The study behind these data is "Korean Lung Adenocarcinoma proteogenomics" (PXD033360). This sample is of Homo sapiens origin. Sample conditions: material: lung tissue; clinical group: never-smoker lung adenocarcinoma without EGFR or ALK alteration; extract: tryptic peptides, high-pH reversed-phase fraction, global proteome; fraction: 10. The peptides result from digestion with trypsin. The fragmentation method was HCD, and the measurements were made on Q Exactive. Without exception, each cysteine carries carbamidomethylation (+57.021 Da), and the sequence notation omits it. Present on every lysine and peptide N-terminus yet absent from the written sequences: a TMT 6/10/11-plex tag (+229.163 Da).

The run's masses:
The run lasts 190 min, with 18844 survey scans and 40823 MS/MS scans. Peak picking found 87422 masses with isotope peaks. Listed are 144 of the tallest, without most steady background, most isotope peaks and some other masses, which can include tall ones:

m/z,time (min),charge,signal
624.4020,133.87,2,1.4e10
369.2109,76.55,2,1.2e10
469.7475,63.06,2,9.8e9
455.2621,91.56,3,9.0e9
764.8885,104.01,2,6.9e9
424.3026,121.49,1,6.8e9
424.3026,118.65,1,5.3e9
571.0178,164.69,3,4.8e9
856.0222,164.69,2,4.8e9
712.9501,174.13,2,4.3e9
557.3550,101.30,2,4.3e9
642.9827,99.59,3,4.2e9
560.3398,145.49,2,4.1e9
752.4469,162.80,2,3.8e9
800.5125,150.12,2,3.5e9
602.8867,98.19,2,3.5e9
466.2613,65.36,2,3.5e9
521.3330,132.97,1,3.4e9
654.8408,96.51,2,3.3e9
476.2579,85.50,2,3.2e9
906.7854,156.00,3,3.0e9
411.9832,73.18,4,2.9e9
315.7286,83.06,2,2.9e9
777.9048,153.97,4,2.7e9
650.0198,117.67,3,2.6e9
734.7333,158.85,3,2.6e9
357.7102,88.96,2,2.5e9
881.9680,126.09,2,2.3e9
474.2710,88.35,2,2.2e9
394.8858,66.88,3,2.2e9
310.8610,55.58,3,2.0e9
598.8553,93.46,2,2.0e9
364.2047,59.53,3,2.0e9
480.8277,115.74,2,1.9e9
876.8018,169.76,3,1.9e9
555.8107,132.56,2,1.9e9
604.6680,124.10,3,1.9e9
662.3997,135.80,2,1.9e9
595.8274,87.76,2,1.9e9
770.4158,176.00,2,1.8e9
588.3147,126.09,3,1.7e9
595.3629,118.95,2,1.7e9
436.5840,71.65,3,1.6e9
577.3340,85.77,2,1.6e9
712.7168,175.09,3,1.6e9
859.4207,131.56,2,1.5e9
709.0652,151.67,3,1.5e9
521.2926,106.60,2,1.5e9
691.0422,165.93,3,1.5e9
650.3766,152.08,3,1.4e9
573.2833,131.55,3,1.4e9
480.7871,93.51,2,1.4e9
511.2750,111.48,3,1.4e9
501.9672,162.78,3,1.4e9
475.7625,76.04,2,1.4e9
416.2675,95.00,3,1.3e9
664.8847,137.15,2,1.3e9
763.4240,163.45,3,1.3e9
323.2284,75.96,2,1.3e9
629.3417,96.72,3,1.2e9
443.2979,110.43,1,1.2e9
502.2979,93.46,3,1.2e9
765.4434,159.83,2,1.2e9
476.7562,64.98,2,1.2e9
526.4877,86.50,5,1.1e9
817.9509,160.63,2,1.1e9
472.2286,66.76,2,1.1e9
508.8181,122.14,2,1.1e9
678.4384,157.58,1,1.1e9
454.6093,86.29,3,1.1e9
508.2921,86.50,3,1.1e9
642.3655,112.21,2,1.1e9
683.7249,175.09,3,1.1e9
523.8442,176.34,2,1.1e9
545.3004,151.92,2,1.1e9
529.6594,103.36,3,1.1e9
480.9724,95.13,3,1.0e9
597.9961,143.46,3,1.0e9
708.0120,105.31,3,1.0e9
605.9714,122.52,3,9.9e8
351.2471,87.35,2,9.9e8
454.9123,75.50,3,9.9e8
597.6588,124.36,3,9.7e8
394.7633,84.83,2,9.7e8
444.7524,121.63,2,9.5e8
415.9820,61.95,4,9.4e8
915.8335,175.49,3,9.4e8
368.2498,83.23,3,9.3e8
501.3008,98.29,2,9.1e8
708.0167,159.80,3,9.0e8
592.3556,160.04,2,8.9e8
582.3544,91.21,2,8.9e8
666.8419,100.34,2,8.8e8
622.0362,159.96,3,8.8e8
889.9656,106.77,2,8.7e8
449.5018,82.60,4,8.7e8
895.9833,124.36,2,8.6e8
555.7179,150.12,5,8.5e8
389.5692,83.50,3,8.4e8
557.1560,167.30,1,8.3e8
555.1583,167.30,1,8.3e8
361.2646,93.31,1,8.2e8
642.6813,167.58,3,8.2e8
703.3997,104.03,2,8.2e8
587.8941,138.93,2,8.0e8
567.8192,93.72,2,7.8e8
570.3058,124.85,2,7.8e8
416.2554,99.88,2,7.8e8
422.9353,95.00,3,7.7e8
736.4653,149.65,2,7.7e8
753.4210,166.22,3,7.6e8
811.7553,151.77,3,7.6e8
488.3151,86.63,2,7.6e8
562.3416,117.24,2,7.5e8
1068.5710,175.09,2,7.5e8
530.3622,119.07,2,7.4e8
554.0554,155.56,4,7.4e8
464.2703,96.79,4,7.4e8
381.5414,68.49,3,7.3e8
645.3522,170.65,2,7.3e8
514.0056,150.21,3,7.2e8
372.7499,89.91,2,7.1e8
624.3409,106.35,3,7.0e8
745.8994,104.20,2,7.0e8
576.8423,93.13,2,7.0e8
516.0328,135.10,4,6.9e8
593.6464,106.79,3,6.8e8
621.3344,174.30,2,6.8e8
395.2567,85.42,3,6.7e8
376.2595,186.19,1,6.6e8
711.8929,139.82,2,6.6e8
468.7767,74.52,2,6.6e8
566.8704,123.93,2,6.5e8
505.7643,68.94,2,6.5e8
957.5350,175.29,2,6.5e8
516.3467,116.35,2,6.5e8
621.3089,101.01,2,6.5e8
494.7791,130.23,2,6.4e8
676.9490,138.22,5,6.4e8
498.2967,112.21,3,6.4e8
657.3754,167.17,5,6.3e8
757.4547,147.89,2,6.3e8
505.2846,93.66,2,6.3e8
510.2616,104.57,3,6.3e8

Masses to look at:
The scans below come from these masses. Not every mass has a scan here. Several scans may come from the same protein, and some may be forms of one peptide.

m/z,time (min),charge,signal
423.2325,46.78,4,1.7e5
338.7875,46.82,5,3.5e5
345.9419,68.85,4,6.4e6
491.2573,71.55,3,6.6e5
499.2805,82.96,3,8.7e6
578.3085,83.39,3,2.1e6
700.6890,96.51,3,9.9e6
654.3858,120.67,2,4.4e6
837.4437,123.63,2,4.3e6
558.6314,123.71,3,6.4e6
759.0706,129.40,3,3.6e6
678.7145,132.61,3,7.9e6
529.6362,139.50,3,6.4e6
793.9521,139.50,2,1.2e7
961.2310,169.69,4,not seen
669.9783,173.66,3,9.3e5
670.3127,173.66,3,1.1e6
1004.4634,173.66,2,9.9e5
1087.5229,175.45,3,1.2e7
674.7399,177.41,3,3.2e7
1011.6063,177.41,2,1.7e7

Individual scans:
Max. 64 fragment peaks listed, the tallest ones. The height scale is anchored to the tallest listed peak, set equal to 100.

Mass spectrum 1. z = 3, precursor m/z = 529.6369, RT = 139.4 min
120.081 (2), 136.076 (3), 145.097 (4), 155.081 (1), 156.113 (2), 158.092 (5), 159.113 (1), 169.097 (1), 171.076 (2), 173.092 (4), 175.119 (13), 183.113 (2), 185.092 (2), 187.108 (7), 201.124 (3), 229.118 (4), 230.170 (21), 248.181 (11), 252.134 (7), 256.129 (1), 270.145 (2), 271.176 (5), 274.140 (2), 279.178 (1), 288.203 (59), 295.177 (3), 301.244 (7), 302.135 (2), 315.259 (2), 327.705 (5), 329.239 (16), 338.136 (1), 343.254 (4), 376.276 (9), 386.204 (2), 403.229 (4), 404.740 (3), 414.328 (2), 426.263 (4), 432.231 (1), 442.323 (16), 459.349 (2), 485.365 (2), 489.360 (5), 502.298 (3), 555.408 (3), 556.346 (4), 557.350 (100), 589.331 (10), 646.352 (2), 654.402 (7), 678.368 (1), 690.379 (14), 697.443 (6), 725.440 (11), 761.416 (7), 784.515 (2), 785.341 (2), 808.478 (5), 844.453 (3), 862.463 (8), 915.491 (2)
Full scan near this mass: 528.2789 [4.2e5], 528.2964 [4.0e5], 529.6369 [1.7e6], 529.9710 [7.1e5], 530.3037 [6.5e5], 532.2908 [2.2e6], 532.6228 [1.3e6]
Likeliest peptide: VIDPATATSVDLR, probability 0.99
Fragment matches:
mz,ion
145.097,int(AT-28)
155.081,int(AT-18)
158.092,y1-17
159.113,int(SV-28)
169.097,int(PA)
173.092,int(AT)
175.119,y1
187.108,int(SV)
201.124,int(ID-28)
229.118,int(ID)
230.170,whole tag
252.134,int(PAT-18)
256.129,int(TAT-18)
270.145,int(PAT)
271.176,y2-17
274.140,int(TAT)
288.203,y2
301.244,a1
302.135,int(SVD)
329.239,b1
386.204,y3-17
403.229,y3
414.328,a2
442.323,b2
502.298,y4
557.350,b3
589.331,y5
654.402,b4
690.379,y6
697.443,a5
725.440,b5
761.416,y7
808.478,b6-18
844.453,y8-18
862.463,y8
915.491,y9-18

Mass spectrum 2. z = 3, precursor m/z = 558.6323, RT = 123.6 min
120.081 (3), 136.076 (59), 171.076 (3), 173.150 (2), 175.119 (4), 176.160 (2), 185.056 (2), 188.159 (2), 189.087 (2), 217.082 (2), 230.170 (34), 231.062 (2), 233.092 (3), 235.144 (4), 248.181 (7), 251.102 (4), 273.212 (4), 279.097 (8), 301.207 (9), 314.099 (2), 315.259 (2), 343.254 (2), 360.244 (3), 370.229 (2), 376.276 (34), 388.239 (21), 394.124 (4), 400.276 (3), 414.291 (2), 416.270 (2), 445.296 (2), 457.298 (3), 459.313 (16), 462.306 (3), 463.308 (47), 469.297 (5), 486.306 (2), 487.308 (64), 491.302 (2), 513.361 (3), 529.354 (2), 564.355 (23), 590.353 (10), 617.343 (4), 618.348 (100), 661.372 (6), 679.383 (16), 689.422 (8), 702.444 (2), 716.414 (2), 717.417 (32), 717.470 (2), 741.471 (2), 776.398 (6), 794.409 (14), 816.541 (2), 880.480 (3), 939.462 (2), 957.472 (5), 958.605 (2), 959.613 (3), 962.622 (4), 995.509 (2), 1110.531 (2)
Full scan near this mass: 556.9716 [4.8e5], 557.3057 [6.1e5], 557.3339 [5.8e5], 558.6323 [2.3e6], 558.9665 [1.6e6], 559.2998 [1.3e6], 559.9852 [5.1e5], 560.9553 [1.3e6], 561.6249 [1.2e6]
Likeliest peptide: ASVMVYDDTSK, probability 0.99
Fragment matches:
mz,ion
136.076,imm Y
171.076,int(TS-18)
189.087,int(TS)
217.082,int(DT)
230.170,whole tag
231.062,int(DD)
251.102,int(YD-28)
273.212,a1
279.097,int(YD)
301.207,b1
360.244,a2
370.229,b2-18
376.276,y1
388.239,b2
394.124,int(YDD)
445.296,y2-18
459.313,a3
463.308,y2
469.297,b3-18
487.308,b3
564.355,y3
590.353,a4
618.348,b4
661.372,y4-18
679.383,y4
689.422,a5
717.417,b5
776.398,y5-18
794.409,y5
880.480,b6
939.462,y6-18
957.472,y6
995.509,b7
1110.531,b8

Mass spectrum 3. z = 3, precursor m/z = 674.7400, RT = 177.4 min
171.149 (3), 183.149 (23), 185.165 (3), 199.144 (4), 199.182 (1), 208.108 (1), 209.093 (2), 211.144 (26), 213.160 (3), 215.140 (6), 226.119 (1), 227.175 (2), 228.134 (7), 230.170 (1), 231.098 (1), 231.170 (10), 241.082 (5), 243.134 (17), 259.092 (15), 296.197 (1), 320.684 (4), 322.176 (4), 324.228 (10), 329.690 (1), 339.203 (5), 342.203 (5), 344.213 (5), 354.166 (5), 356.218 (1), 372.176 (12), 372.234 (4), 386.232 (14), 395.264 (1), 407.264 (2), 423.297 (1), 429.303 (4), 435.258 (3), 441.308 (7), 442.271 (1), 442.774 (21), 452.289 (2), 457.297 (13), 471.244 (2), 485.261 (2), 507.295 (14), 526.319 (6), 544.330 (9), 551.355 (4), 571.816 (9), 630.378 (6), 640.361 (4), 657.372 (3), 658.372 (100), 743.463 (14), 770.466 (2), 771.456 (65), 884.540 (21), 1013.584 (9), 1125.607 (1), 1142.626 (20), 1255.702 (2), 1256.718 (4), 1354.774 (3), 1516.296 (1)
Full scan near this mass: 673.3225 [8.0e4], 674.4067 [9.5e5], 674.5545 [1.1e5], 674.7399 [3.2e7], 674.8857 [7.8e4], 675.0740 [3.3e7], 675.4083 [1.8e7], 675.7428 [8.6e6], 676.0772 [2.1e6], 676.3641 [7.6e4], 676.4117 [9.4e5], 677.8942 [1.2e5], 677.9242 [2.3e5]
Likeliest peptide: GGISNILEELVVQPLLV, probability 0.99
Fragment matches:
mz,ion
171.149,int(VV-28)
183.149,int(PL-28)
199.144,int(VV)
199.182,int(IL-28)
211.144,int(PL)
213.160,y2-18
215.140,int(LE-28)
226.119,int(QP)
227.175,int(IL)
228.134,int(NI)
230.170,whole tag
231.098,int(EE-28)
231.170,y2
241.082,int(EE-18)
243.134,int(LE)
259.092,int(EE)
324.228,int(PLL)
339.203,int(QPL)
342.203,int(ELV)
344.213,b2
354.166,int(LEE-18)
356.218,int(ILE)
372.176,int(LEE)
423.297,y4-18
429.303,a3
441.308,y4
452.289,int(QPLL)
457.297,b3
471.244,int(EELV)
485.261,int(ILEE)
526.319,b4-18
544.330,b4
630.378,a5
640.361,b5-18
658.372,b5
743.463,a6
771.456,b6
884.540,b7
1013.584,b8
1125.607,b9-17
1142.626,b9
1255.702,b10
1354.774,b11

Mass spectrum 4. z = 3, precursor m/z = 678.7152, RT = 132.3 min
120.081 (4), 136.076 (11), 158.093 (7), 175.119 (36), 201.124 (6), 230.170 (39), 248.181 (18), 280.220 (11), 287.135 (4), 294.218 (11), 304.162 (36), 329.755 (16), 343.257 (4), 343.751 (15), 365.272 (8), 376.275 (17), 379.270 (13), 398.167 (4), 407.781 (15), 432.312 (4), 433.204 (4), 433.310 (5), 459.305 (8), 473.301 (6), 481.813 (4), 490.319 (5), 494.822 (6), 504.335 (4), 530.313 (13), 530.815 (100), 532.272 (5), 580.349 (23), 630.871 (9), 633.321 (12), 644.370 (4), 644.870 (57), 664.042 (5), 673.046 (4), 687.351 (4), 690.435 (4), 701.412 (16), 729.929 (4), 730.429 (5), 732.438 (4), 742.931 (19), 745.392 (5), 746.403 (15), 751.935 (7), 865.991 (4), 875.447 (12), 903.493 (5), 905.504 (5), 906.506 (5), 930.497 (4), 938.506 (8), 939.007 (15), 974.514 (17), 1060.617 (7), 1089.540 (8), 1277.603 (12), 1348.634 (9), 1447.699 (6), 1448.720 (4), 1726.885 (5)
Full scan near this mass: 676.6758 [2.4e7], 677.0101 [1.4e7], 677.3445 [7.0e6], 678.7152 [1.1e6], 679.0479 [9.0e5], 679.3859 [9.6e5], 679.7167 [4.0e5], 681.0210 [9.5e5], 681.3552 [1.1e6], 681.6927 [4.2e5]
Likeliest peptide: KVAGMDVELTVEER, probability 0.99
Fragment matches:
mz,ion
158.093,y1-17
175.119,y1
201.124,int(TV)
230.170,whole tag
287.135,y2-17
294.218,b1^2
304.162,y2
343.751,b2^2
379.270,b3^2
407.781,b4^2
433.204,y3
473.301,b5^2
530.815,b6^2
532.272,y4
580.349,b7^2
633.321,y5
644.870,b8^2
701.412,b9^2
742.931,b10-18^2
746.403,y6
751.935,b10^2
865.991,b12^2
875.447,y7
974.514,y8
1060.617,b6
1089.540,y9
1277.603,y11
1348.634,y12
1447.699,y13

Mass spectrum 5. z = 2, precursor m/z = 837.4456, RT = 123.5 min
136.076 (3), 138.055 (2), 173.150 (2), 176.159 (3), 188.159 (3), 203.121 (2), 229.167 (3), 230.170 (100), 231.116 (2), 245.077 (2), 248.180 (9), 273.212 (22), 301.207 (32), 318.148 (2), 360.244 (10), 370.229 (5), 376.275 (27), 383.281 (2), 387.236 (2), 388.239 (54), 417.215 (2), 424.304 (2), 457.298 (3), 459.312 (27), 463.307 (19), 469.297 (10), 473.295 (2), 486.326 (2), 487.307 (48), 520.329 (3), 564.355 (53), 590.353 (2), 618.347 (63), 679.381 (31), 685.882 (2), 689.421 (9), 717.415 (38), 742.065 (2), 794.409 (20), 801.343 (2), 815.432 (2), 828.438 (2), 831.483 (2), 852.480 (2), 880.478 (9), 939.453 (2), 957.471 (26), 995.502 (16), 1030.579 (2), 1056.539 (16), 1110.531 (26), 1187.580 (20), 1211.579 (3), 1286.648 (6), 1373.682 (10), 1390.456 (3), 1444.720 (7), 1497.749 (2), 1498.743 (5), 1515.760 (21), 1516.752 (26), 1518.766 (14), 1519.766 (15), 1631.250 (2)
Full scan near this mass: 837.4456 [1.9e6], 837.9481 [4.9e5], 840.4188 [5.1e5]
Same neutral mass as scan 2, in a different charge state and at about the same time. Recurring here: that scan's b7, b8, y1, y2, y3, y4, y5 and y6.
Likeliest peptide: ASVMVYDDTSK, probability 0.99
Fragment matches:
mz,ion
136.076,imm Y
203.121,int(VM-28)
230.170,whole tag
231.116,int(VM)
273.212,a1
301.207,b1
318.148,int(SVM)
360.244,a2
370.229,b2-18
376.275,y1
388.239,b2
417.215,int(SVMV)
459.312,a3
463.307,y2
469.297,b3-18
487.307,b3
564.355,y3
590.353,a4
618.347,b4
679.381,y4
689.421,a5
717.415,b5
794.409,y5
828.438,precursor-18^2
852.480,a6
880.478,b6
939.453,y6-18
957.471,y6
995.502,b7
1056.539,y7
1110.531,b8
1187.580,y8
1211.579,b9
1286.648,y9
1373.682,y10

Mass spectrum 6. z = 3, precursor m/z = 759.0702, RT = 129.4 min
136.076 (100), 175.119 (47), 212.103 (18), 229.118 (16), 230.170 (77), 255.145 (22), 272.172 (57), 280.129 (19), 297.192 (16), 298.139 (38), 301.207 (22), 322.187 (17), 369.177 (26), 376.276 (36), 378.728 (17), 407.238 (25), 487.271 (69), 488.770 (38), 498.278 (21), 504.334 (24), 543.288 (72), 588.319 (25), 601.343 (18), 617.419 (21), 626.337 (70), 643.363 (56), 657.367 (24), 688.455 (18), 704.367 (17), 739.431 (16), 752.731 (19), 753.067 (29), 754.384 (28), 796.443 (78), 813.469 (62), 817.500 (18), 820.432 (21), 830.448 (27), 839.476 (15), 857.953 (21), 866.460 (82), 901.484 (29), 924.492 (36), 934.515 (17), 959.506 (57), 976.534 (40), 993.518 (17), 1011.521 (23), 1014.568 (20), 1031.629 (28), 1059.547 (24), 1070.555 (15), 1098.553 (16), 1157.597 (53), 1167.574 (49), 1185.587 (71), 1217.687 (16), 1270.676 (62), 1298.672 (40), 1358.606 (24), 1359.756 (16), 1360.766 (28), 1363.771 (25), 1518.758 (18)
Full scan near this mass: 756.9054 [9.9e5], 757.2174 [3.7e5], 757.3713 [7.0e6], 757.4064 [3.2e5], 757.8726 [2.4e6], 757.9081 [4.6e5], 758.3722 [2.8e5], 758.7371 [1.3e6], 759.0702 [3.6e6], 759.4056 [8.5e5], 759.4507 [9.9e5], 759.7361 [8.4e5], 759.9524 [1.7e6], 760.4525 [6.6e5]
Likeliest peptide: ADIAGRYSNRLYTYEPR selected as M+1, probability 0.50
Fragment matches:
mz,ion
136.076,imm Y
175.119,y1
230.170,whole tag
255.145,y2-17
272.172,y2
301.207,b1
407.238,b6^2
488.770,b7^2
657.367,b5
752.731,precursor-18^3
753.067,precursor-17^3
796.443,b6-17
813.469,b6
959.506,b7-17
976.534,b7
993.518,b15-17^2
1298.672,y10

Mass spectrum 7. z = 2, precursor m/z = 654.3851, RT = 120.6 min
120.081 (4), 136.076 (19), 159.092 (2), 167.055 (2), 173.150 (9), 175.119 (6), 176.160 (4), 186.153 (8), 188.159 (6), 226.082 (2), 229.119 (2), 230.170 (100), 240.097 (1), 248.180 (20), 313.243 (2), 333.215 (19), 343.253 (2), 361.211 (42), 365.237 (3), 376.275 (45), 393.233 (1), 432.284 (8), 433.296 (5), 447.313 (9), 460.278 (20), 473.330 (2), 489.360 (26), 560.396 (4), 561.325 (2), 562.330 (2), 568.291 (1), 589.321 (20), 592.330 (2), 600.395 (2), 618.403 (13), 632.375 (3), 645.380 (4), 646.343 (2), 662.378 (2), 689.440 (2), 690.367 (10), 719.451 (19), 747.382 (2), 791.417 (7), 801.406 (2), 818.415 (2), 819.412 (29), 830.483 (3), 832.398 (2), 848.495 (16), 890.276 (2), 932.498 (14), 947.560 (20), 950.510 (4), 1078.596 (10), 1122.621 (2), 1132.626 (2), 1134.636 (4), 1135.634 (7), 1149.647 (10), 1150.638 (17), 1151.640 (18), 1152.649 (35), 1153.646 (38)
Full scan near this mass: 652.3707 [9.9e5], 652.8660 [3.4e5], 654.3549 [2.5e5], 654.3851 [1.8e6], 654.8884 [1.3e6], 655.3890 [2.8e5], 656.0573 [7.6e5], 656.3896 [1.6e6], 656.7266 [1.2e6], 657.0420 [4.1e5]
Likeliest peptide: MVETELK, probability 0.99
Fragment matches:
mz,ion
229.119,int(VE)
230.170,whole tag
333.215,a1
361.211,b1
376.275,y1
432.284,a2
460.278,b2
489.360,y2
561.325,a3
589.321,b3
600.395,y3-18
618.403,y3
645.380,precursor-18^2
662.378,a4
690.367,b4
719.451,y4
791.417,a5
801.406,b5-18
819.412,b5
830.483,y5-18
848.495,y5
932.498,b6
947.560,y6

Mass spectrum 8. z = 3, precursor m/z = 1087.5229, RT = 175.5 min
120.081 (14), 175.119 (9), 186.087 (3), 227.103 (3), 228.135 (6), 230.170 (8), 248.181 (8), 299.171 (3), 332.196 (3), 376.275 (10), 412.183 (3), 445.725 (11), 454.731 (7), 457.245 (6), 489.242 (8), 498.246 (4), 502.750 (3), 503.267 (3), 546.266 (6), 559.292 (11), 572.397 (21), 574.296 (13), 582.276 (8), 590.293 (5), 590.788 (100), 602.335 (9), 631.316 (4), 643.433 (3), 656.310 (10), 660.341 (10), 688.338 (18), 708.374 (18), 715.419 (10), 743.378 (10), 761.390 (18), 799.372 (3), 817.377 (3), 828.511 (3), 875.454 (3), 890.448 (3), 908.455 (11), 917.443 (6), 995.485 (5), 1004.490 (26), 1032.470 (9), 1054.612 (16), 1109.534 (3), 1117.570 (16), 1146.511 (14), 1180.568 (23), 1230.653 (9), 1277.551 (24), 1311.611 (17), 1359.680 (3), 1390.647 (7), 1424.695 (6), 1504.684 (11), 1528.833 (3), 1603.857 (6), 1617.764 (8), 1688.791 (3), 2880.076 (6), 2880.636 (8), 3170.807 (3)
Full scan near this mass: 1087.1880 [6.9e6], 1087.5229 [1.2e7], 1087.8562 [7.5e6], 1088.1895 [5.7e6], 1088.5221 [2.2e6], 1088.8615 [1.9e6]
Likeliest peptide: EEATTFSNAMLFALNIMNSQEGGPSSQR selected as M+1, probability 0.99
Fragment matches:
mz,ion
120.081,imm F
175.119,y1
230.170,whole tag
299.171,int(ALN)
332.196,int(LFA)
559.292,b3
574.296,y5
631.316,y6
660.341,b4
688.338,y7
743.378,b5-18
761.390,b5
799.372,y8-18
817.377,y8
890.448,b6-18
908.455,b6
995.485,b7
1032.470,y10
1109.534,b8
1146.511,y11
1180.568,b9
1277.551,y12
1311.611,b10
1390.647,y13
1424.695,b11
1504.684,y14
1617.764,y15
1688.791,y16

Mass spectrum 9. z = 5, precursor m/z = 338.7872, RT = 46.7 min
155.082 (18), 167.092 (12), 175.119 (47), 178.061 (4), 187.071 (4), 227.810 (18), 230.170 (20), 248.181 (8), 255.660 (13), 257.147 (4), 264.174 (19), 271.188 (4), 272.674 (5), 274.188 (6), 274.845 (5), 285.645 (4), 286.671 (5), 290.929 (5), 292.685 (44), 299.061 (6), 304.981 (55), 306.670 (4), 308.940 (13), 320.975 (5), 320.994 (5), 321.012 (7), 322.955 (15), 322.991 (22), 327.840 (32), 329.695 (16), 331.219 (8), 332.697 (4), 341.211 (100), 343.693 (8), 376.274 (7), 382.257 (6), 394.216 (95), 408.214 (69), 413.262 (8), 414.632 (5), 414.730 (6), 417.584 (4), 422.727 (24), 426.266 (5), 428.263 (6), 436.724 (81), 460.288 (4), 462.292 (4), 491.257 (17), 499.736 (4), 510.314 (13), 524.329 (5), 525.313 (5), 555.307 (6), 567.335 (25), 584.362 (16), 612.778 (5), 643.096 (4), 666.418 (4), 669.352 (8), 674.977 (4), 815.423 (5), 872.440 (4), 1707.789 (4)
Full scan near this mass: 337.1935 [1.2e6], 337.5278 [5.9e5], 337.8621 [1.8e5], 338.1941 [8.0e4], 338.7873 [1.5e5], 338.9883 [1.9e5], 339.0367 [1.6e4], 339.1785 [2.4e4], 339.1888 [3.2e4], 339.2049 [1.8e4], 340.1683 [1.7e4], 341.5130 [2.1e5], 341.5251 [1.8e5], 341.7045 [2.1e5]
Likeliest peptide: RGEGGEGHPGPVRR, probability 0.98
Fragment matches:
mz,ion
155.082,int(PG)
175.119,y1
187.071,int(GE)
227.810,y6^3
230.170,whole tag
255.660,y4-17^2
264.174,y4^2
286.671,b3^2
292.685,y5^2
306.670,b4-17^2
331.219,y2
332.697,y6-17^2
341.211,y6^2
343.693,b5^2
408.214,b6^2
413.262,y3-17
426.266,b2-17
436.724,b7^2
510.314,y4-17
555.307,b3-17
567.335,y5-17
584.362,y5
669.352,b5-17
815.423,b6
872.440,b7

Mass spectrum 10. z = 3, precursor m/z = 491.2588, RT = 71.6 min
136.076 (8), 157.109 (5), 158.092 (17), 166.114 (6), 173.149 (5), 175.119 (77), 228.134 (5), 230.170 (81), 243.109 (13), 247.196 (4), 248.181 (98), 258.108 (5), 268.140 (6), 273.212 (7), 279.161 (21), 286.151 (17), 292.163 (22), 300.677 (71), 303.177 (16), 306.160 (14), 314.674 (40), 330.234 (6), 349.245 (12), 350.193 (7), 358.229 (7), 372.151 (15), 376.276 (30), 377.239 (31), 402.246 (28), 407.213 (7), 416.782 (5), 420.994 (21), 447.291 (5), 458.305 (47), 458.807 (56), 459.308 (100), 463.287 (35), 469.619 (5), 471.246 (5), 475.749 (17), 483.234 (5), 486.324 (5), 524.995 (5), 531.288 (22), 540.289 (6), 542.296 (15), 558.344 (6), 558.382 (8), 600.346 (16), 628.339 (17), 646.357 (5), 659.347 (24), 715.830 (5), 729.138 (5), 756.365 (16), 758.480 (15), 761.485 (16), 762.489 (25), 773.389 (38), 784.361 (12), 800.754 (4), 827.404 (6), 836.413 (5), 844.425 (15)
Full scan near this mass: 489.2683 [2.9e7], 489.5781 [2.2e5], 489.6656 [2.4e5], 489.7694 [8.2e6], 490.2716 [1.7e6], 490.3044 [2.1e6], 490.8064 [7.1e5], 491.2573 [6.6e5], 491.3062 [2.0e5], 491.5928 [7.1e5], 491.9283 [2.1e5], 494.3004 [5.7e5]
Likeliest peptide: FNHANQEVQR, probability 0.99
Fragment matches:
mz,ion
157.109,y1-18
158.092,y1-17
175.119,y1
230.170,whole tag
286.151,y2-17
303.177,y2
306.160,b3-17^2
314.674,b3^2
349.245,a1
350.193,b4^2
372.151,int(NQE)
377.239,b1
402.246,y3
407.213,b5^2
463.287,a2
471.246,b6^2
531.288,y4
600.346,a3
628.339,b3
659.347,y5
756.365,y6-17
773.389,y6
827.404,y7-17
844.425,y7

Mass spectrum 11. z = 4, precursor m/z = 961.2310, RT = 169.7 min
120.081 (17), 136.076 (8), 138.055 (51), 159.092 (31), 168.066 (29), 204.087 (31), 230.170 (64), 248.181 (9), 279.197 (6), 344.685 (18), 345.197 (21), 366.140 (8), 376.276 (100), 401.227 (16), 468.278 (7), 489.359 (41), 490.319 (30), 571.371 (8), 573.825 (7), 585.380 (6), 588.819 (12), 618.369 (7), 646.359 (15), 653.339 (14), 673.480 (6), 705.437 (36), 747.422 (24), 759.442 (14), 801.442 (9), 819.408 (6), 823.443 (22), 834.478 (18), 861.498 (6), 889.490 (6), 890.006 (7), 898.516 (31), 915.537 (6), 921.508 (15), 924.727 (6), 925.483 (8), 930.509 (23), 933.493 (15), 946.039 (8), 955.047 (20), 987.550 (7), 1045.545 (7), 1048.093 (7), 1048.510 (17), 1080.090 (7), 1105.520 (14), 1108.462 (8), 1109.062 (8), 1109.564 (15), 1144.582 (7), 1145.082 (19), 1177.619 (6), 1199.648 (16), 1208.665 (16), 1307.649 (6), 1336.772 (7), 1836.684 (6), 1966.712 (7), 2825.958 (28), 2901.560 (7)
Likeliest peptide: DSTLIM(ox)QLLRDNLTLWTSDM(ox)QGDGEEQNK, probability 0.90
Fragment matches:
mz,ion
159.092,imm W
230.170,whole tag
345.197,b1
376.276,y1
490.319,y2
618.369,a4
646.359,b4
747.422,y4
759.442,b5
823.443,b12^2
921.508,b14-18^2
930.509,b14^2
933.493,y6
1048.510,y7
1080.090,b16^2

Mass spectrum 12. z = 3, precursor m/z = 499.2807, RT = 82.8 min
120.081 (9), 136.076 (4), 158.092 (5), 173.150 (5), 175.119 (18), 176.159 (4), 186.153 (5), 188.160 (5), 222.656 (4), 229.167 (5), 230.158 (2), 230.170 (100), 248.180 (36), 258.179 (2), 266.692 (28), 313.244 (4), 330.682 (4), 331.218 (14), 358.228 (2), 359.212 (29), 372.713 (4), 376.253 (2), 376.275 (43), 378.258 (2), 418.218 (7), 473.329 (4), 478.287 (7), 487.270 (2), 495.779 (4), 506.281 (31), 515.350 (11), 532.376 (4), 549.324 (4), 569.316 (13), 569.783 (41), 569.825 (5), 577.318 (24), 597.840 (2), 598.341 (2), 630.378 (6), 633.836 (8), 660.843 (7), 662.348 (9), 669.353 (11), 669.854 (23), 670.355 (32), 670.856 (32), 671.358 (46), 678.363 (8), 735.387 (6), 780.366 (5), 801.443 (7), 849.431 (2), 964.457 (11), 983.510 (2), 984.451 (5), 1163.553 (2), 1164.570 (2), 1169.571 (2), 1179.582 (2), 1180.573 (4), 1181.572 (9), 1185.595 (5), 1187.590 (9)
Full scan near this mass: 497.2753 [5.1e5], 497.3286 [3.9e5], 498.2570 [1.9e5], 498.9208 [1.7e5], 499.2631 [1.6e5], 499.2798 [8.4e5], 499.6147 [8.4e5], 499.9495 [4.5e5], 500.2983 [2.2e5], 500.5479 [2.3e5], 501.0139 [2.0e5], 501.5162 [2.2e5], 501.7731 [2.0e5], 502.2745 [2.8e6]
Likeliest peptide: EFATGNDRK, probability 0.99
Fragment matches:
mz,ion
120.081,imm F
230.170,whole tag
258.179,y2-17^2
266.692,y2^2
331.218,a1
359.212,b1
372.713,y4-17^2
376.275,y1
478.287,a2
487.270,y7-17^2
495.779,y7^2
506.281,b2
515.350,y2-17
532.376,y2
549.324,a3
569.316,y8^2
577.318,b3
630.378,y3-17
678.363,b4
735.387,b5
801.443,y5-17
849.431,b6
964.457,b7

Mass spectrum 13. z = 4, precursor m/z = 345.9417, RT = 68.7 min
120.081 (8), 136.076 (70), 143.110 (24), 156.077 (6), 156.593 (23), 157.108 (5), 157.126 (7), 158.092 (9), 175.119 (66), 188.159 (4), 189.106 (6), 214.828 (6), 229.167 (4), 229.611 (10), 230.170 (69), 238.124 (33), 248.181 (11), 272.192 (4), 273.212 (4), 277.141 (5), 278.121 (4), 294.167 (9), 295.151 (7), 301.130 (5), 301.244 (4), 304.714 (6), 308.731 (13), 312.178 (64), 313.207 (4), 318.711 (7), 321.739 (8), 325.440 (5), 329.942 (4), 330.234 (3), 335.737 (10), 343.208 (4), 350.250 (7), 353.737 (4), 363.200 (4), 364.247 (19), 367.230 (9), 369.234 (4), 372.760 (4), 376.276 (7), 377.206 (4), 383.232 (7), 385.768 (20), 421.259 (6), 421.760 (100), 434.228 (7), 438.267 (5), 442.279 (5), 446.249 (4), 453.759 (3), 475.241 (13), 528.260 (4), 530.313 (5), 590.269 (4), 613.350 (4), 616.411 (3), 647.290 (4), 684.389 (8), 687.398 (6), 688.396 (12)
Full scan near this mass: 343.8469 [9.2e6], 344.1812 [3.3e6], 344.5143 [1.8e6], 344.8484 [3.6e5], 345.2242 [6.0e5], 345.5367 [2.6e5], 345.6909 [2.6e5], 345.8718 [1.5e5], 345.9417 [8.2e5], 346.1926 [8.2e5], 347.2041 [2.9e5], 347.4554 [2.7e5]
Likeliest peptide: M(ox)KGDYHR, probability 0.99
Fragment matches:
mz,ion
136.076,imm Y
156.593,y2^2
157.108,y1-18
158.092,y1-17
175.119,y1
229.611,y3-17^2
230.170,whole tag
238.124,y3^2
294.167,y2-18
295.151,y2-17
312.178,y2
329.942,precursor-64^4
377.206,b1
453.759,b4^2
475.241,y3
530.313,int(KGD)
590.269,y4
647.290,y5

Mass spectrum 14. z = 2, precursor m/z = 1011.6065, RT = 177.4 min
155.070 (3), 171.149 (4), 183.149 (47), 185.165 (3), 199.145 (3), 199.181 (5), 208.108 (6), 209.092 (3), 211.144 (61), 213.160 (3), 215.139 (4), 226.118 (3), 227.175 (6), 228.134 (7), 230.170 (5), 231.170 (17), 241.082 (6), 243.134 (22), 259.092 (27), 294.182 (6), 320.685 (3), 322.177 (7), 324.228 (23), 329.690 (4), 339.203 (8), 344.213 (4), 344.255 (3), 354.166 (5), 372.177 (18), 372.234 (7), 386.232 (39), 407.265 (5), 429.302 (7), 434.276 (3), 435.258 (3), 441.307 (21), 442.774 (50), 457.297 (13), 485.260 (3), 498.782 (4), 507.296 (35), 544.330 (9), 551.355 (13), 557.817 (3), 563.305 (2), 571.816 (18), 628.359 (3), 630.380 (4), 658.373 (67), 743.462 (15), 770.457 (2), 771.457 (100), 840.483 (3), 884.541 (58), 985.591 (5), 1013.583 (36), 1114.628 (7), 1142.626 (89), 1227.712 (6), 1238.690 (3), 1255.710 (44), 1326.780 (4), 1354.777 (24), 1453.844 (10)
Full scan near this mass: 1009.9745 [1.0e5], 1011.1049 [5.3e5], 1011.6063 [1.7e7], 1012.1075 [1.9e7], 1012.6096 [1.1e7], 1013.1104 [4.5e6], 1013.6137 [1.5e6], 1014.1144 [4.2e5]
Same neutral mass as scan 3, in a different charge state and at about the same time. Recurring here: scan 3's b6, b7, b8, b9, b10, b11, y2 and y4.
Likeliest peptide: GGISNILEELVVQPLLV, probability 0.99
Fragment matches:
mz,ion
171.149,int(VV-28)
183.149,int(PL-28)
199.145,int(VV)
199.181,int(IL-28)
211.144,int(PL)
213.160,y2-18
215.139,int(LE-28)
226.118,int(QP)
227.175,int(IL)
228.134,int(NI)
230.170,whole tag
231.170,y2
241.082,int(EE-18)
243.134,int(LE)
259.092,int(EE)
324.228,int(PLL)
339.203,int(QPL)
344.213,b2
344.255,y3
354.166,int(LEE-18)
372.177,int(LEE)
429.302,a3
441.307,y4
457.297,b3
485.260,int(ILEE)
544.330,b4
630.380,a5
658.373,b5
743.462,a6
771.457,b6
884.541,b7
985.591,a8
1013.583,b8
1114.628,a9
1142.626,b9
1227.712,a10
1238.690,b10-17
1255.710,b10
1326.780,a11
1354.777,b11
1453.844,b12

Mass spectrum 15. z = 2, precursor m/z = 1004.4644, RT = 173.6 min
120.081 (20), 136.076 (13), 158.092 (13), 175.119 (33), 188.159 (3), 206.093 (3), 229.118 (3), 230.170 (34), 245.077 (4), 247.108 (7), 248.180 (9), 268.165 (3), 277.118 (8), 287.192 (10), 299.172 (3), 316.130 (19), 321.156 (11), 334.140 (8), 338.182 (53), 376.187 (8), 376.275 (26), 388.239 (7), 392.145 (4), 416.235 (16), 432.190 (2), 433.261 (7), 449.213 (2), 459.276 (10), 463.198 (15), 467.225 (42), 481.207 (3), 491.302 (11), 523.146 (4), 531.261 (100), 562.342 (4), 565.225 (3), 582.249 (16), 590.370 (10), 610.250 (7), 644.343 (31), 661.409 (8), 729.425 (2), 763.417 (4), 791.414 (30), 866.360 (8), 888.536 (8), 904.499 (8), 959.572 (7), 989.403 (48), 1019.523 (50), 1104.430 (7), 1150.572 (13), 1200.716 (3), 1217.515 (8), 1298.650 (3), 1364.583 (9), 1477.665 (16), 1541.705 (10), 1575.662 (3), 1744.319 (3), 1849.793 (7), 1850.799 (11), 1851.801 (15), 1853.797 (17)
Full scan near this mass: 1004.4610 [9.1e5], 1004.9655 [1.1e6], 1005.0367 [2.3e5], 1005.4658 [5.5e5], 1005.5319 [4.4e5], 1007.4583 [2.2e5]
Likeliest peptide: GEDIFLDMFEDEYR, probability 0.99
Fragment matches:
mz,ion
120.081,imm F
136.076,imm Y
158.092,y1-17
175.119,y1
229.118,int(DI)
230.170,whole tag
245.077,int(ED)
277.118,int(FE)
287.192,b1
321.156,y2-17
338.182,y2
376.187,int(DIF)
388.239,a2
392.145,int(FED)
416.235,b2
449.213,y3-18
467.225,y3
531.261,b3
565.225,y4-17
582.249,y4
644.343,b4
763.417,a5
791.414,b5
904.499,b6
989.403,y7
1019.523,b7
1104.430,y8
1150.572,b8
1217.515,y9
1364.583,y10
1477.665,y11
1541.705,b11
1575.662,y12-17

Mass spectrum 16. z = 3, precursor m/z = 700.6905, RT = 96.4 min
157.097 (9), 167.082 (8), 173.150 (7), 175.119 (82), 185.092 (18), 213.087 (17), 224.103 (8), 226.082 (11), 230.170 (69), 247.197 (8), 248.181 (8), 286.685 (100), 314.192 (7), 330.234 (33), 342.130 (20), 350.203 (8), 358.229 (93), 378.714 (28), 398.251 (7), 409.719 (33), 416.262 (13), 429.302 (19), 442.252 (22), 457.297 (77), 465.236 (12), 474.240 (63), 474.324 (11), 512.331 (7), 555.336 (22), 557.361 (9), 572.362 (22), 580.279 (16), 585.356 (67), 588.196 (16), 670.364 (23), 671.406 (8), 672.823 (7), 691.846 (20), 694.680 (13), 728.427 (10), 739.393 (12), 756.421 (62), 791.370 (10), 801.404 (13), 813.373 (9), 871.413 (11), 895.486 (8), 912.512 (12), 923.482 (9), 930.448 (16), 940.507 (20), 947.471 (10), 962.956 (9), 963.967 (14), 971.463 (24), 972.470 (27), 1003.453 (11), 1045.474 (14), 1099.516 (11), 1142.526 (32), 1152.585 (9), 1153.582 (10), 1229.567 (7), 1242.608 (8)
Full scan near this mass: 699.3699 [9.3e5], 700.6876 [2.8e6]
Likeliest peptide: QVQNGPSPDEMDIQRR selected as M+1, probability 0.99
Fragment matches:
mz,ion
157.097,int(PS-28)
167.082,int(PS-18)
175.119,y1
185.092,int(PS)
213.087,int(PD)
230.170,whole tag
286.685,y4^2
314.192,y2-17
330.234,a1
342.130,int(PDE)
358.229,b1
398.251,int(IQR)
409.719,y6^2
429.302,a2
442.252,y3-17
457.297,b2
465.236,y7-18^2
474.240,y7^2
555.336,y4-17
557.361,a3
572.362,y4
580.279,y9^2
585.356,b3
588.196,int(PDEMD)
670.364,y5-17
694.680,precursor-17^3
728.427,a5
739.393,b5-17
756.421,b5
801.404,y6-17
813.373,y14-17^2
871.413,y15^2
912.512,a7
923.482,b7-17
930.448,y7-17
940.507,b7
947.471,y7
1045.474,y8-17
1142.526,y9-17
1152.585,b9
1153.582,b9 iso1
1229.567,y10-17

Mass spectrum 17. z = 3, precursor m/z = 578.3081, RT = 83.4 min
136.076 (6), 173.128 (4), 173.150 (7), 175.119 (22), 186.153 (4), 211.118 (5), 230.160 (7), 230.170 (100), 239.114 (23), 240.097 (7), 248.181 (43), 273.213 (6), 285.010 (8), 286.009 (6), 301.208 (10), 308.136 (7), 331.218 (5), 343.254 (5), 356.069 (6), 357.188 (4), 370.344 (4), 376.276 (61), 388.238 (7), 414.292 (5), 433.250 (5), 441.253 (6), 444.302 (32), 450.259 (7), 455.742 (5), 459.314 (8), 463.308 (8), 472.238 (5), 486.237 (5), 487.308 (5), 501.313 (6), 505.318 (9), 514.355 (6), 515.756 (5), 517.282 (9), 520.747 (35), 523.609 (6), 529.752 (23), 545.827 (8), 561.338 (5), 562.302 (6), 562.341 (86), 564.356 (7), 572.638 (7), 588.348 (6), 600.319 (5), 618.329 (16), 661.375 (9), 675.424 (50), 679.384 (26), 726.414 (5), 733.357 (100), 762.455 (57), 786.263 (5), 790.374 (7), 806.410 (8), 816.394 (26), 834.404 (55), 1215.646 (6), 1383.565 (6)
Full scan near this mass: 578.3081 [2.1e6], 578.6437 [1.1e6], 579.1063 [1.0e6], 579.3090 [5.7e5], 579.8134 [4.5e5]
Likeliest peptide: ASETDTHSIGEK, probability 0.99
Fragment matches:
mz,ion
211.118,int(TH-28)
230.170,whole tag
239.114,int(TH)
273.213,a1
301.208,b1
376.276,y1
388.238,b2
441.253,y6-18^2
450.259,y6^2
486.237,b7^2
487.308,y2-18
505.318,y2
517.282,b3
520.747,b8-18^2
529.752,b8^2
562.341,y3
572.638,precursor-17^3
600.319,b4-18
618.329,b4
675.424,y4
733.357,b5
762.455,y5
806.410,a6
816.394,b6-18
834.404,b6

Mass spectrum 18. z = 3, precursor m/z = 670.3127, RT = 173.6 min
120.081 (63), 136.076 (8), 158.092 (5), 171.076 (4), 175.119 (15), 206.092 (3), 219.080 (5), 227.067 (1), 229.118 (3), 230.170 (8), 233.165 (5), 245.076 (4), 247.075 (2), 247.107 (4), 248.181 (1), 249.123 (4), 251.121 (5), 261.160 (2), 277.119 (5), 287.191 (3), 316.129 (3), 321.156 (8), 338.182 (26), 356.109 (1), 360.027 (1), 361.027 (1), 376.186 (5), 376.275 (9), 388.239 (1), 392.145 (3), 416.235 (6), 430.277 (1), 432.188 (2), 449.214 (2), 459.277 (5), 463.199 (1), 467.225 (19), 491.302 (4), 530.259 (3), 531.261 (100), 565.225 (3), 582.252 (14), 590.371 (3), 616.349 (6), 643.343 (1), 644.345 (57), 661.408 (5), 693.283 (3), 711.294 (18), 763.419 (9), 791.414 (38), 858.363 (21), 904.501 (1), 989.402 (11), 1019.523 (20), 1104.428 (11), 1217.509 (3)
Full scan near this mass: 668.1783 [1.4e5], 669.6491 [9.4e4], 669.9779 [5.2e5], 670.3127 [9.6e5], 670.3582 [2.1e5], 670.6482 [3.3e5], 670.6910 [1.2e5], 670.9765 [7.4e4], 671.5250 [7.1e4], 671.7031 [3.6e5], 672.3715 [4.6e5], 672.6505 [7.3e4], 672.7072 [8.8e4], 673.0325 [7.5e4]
Likeliest peptide: GEDIFLDMFEDEYR selected as M+1, probability 0.99
Fragment matches:
mz,ion
120.081,imm F
136.076,imm Y
158.092,y1-17
175.119,y1
219.080,int(DM-28)
227.067,int(ED-18)
229.118,int(DI)
230.170,whole tag
233.165,int(IF-28)
245.076,int(ED)
247.075,int(DM)
249.123,int(FE-28)
261.160,int(IF)
277.119,int(FE)
287.191,b1
321.156,y2-17
338.182,y2
376.186,int(DIF)
388.239,a2
392.145,int(FED)
416.235,b2
449.214,y3-18
467.225,y3
531.261,b3
565.225,y4-17
582.252,y4
616.349,a4
644.345,b4
693.283,y5-18
711.294,y5
763.419,a5
791.414,b5
858.363,y6
904.501,b6
989.402,y7
1019.523,b7
1104.428,y8
1217.509,y9

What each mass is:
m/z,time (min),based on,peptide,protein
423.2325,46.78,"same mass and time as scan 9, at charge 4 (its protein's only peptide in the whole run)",RGEGGEGHPGPVRR,TEK (rests on one peptide)
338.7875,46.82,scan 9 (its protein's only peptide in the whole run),RGEGGEGHPGPVRR,TEK (rests on one peptide)
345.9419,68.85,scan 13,M(ox)KGDYHR,YWHAE
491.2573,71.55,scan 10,FNHANQEVQR,PKP3
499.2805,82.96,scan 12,EFATGNDRK,YWHAE
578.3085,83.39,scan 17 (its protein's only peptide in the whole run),ASETDTHSIGEK,BNIP3 (rests on one peptide)
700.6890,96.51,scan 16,QVQNGPSPDEMDIQRR selected as M+1,EVL
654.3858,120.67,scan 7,MVETELK,YWHAE
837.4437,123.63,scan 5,ASVMVYDDTSK,EVL
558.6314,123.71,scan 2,ASVMVYDDTSK,EVL
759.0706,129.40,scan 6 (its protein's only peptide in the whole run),ADIAGRYSNRLYTYEPR selected as M+1 (uncertain),"AGR3, if the peptide is right (rests on one peptide)"
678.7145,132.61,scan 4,KVAGMDVELTVEER,YWHAE
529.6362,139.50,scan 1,VIDPATATSVDLR,CCT4
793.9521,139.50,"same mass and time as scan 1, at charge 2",VIDPATATSVDLR,CCT4
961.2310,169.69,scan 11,DSTLIM(ox)QLLRDNLTLWTSDM(ox)QGDGEEQNK,YWHAE
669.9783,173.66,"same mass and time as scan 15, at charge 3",GEDIFLDMFEDEYR,CLEC16A
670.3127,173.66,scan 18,GEDIFLDMFEDEYR selected as M+1,CLEC16A
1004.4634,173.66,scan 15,GEDIFLDMFEDEYR,CLEC16A
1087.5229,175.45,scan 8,EEATTFSNAMLFALNIMNSQEGGPSSQR selected as M+1,EVL
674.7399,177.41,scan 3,GGISNILEELVVQPLLV,CCT4
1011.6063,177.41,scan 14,GGISNILEELVVQPLLV,CCT4

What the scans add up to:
- Scans 1, 3 and 14: 2 peptides of T-complex protein 1 subunit delta (CCT4, P50991). These scans cover residues 194-206 and 498-514 of its 539 residues.
- Scans 2, 5, 8 and 16: 3 peptides of Ena/VASP-like protein (EVL, Q9UI08). These scans cover residues 11-21 and 96-139 of its 416 residues.
- Scans 4, 7, 11, 12 and 13: 5 peptides of 14-3-3 protein epsilon (YWHAE, P62258). These scans cover residues 29-42, 88-94, 124-130, 134-142 and 216-244 of its 255 residues.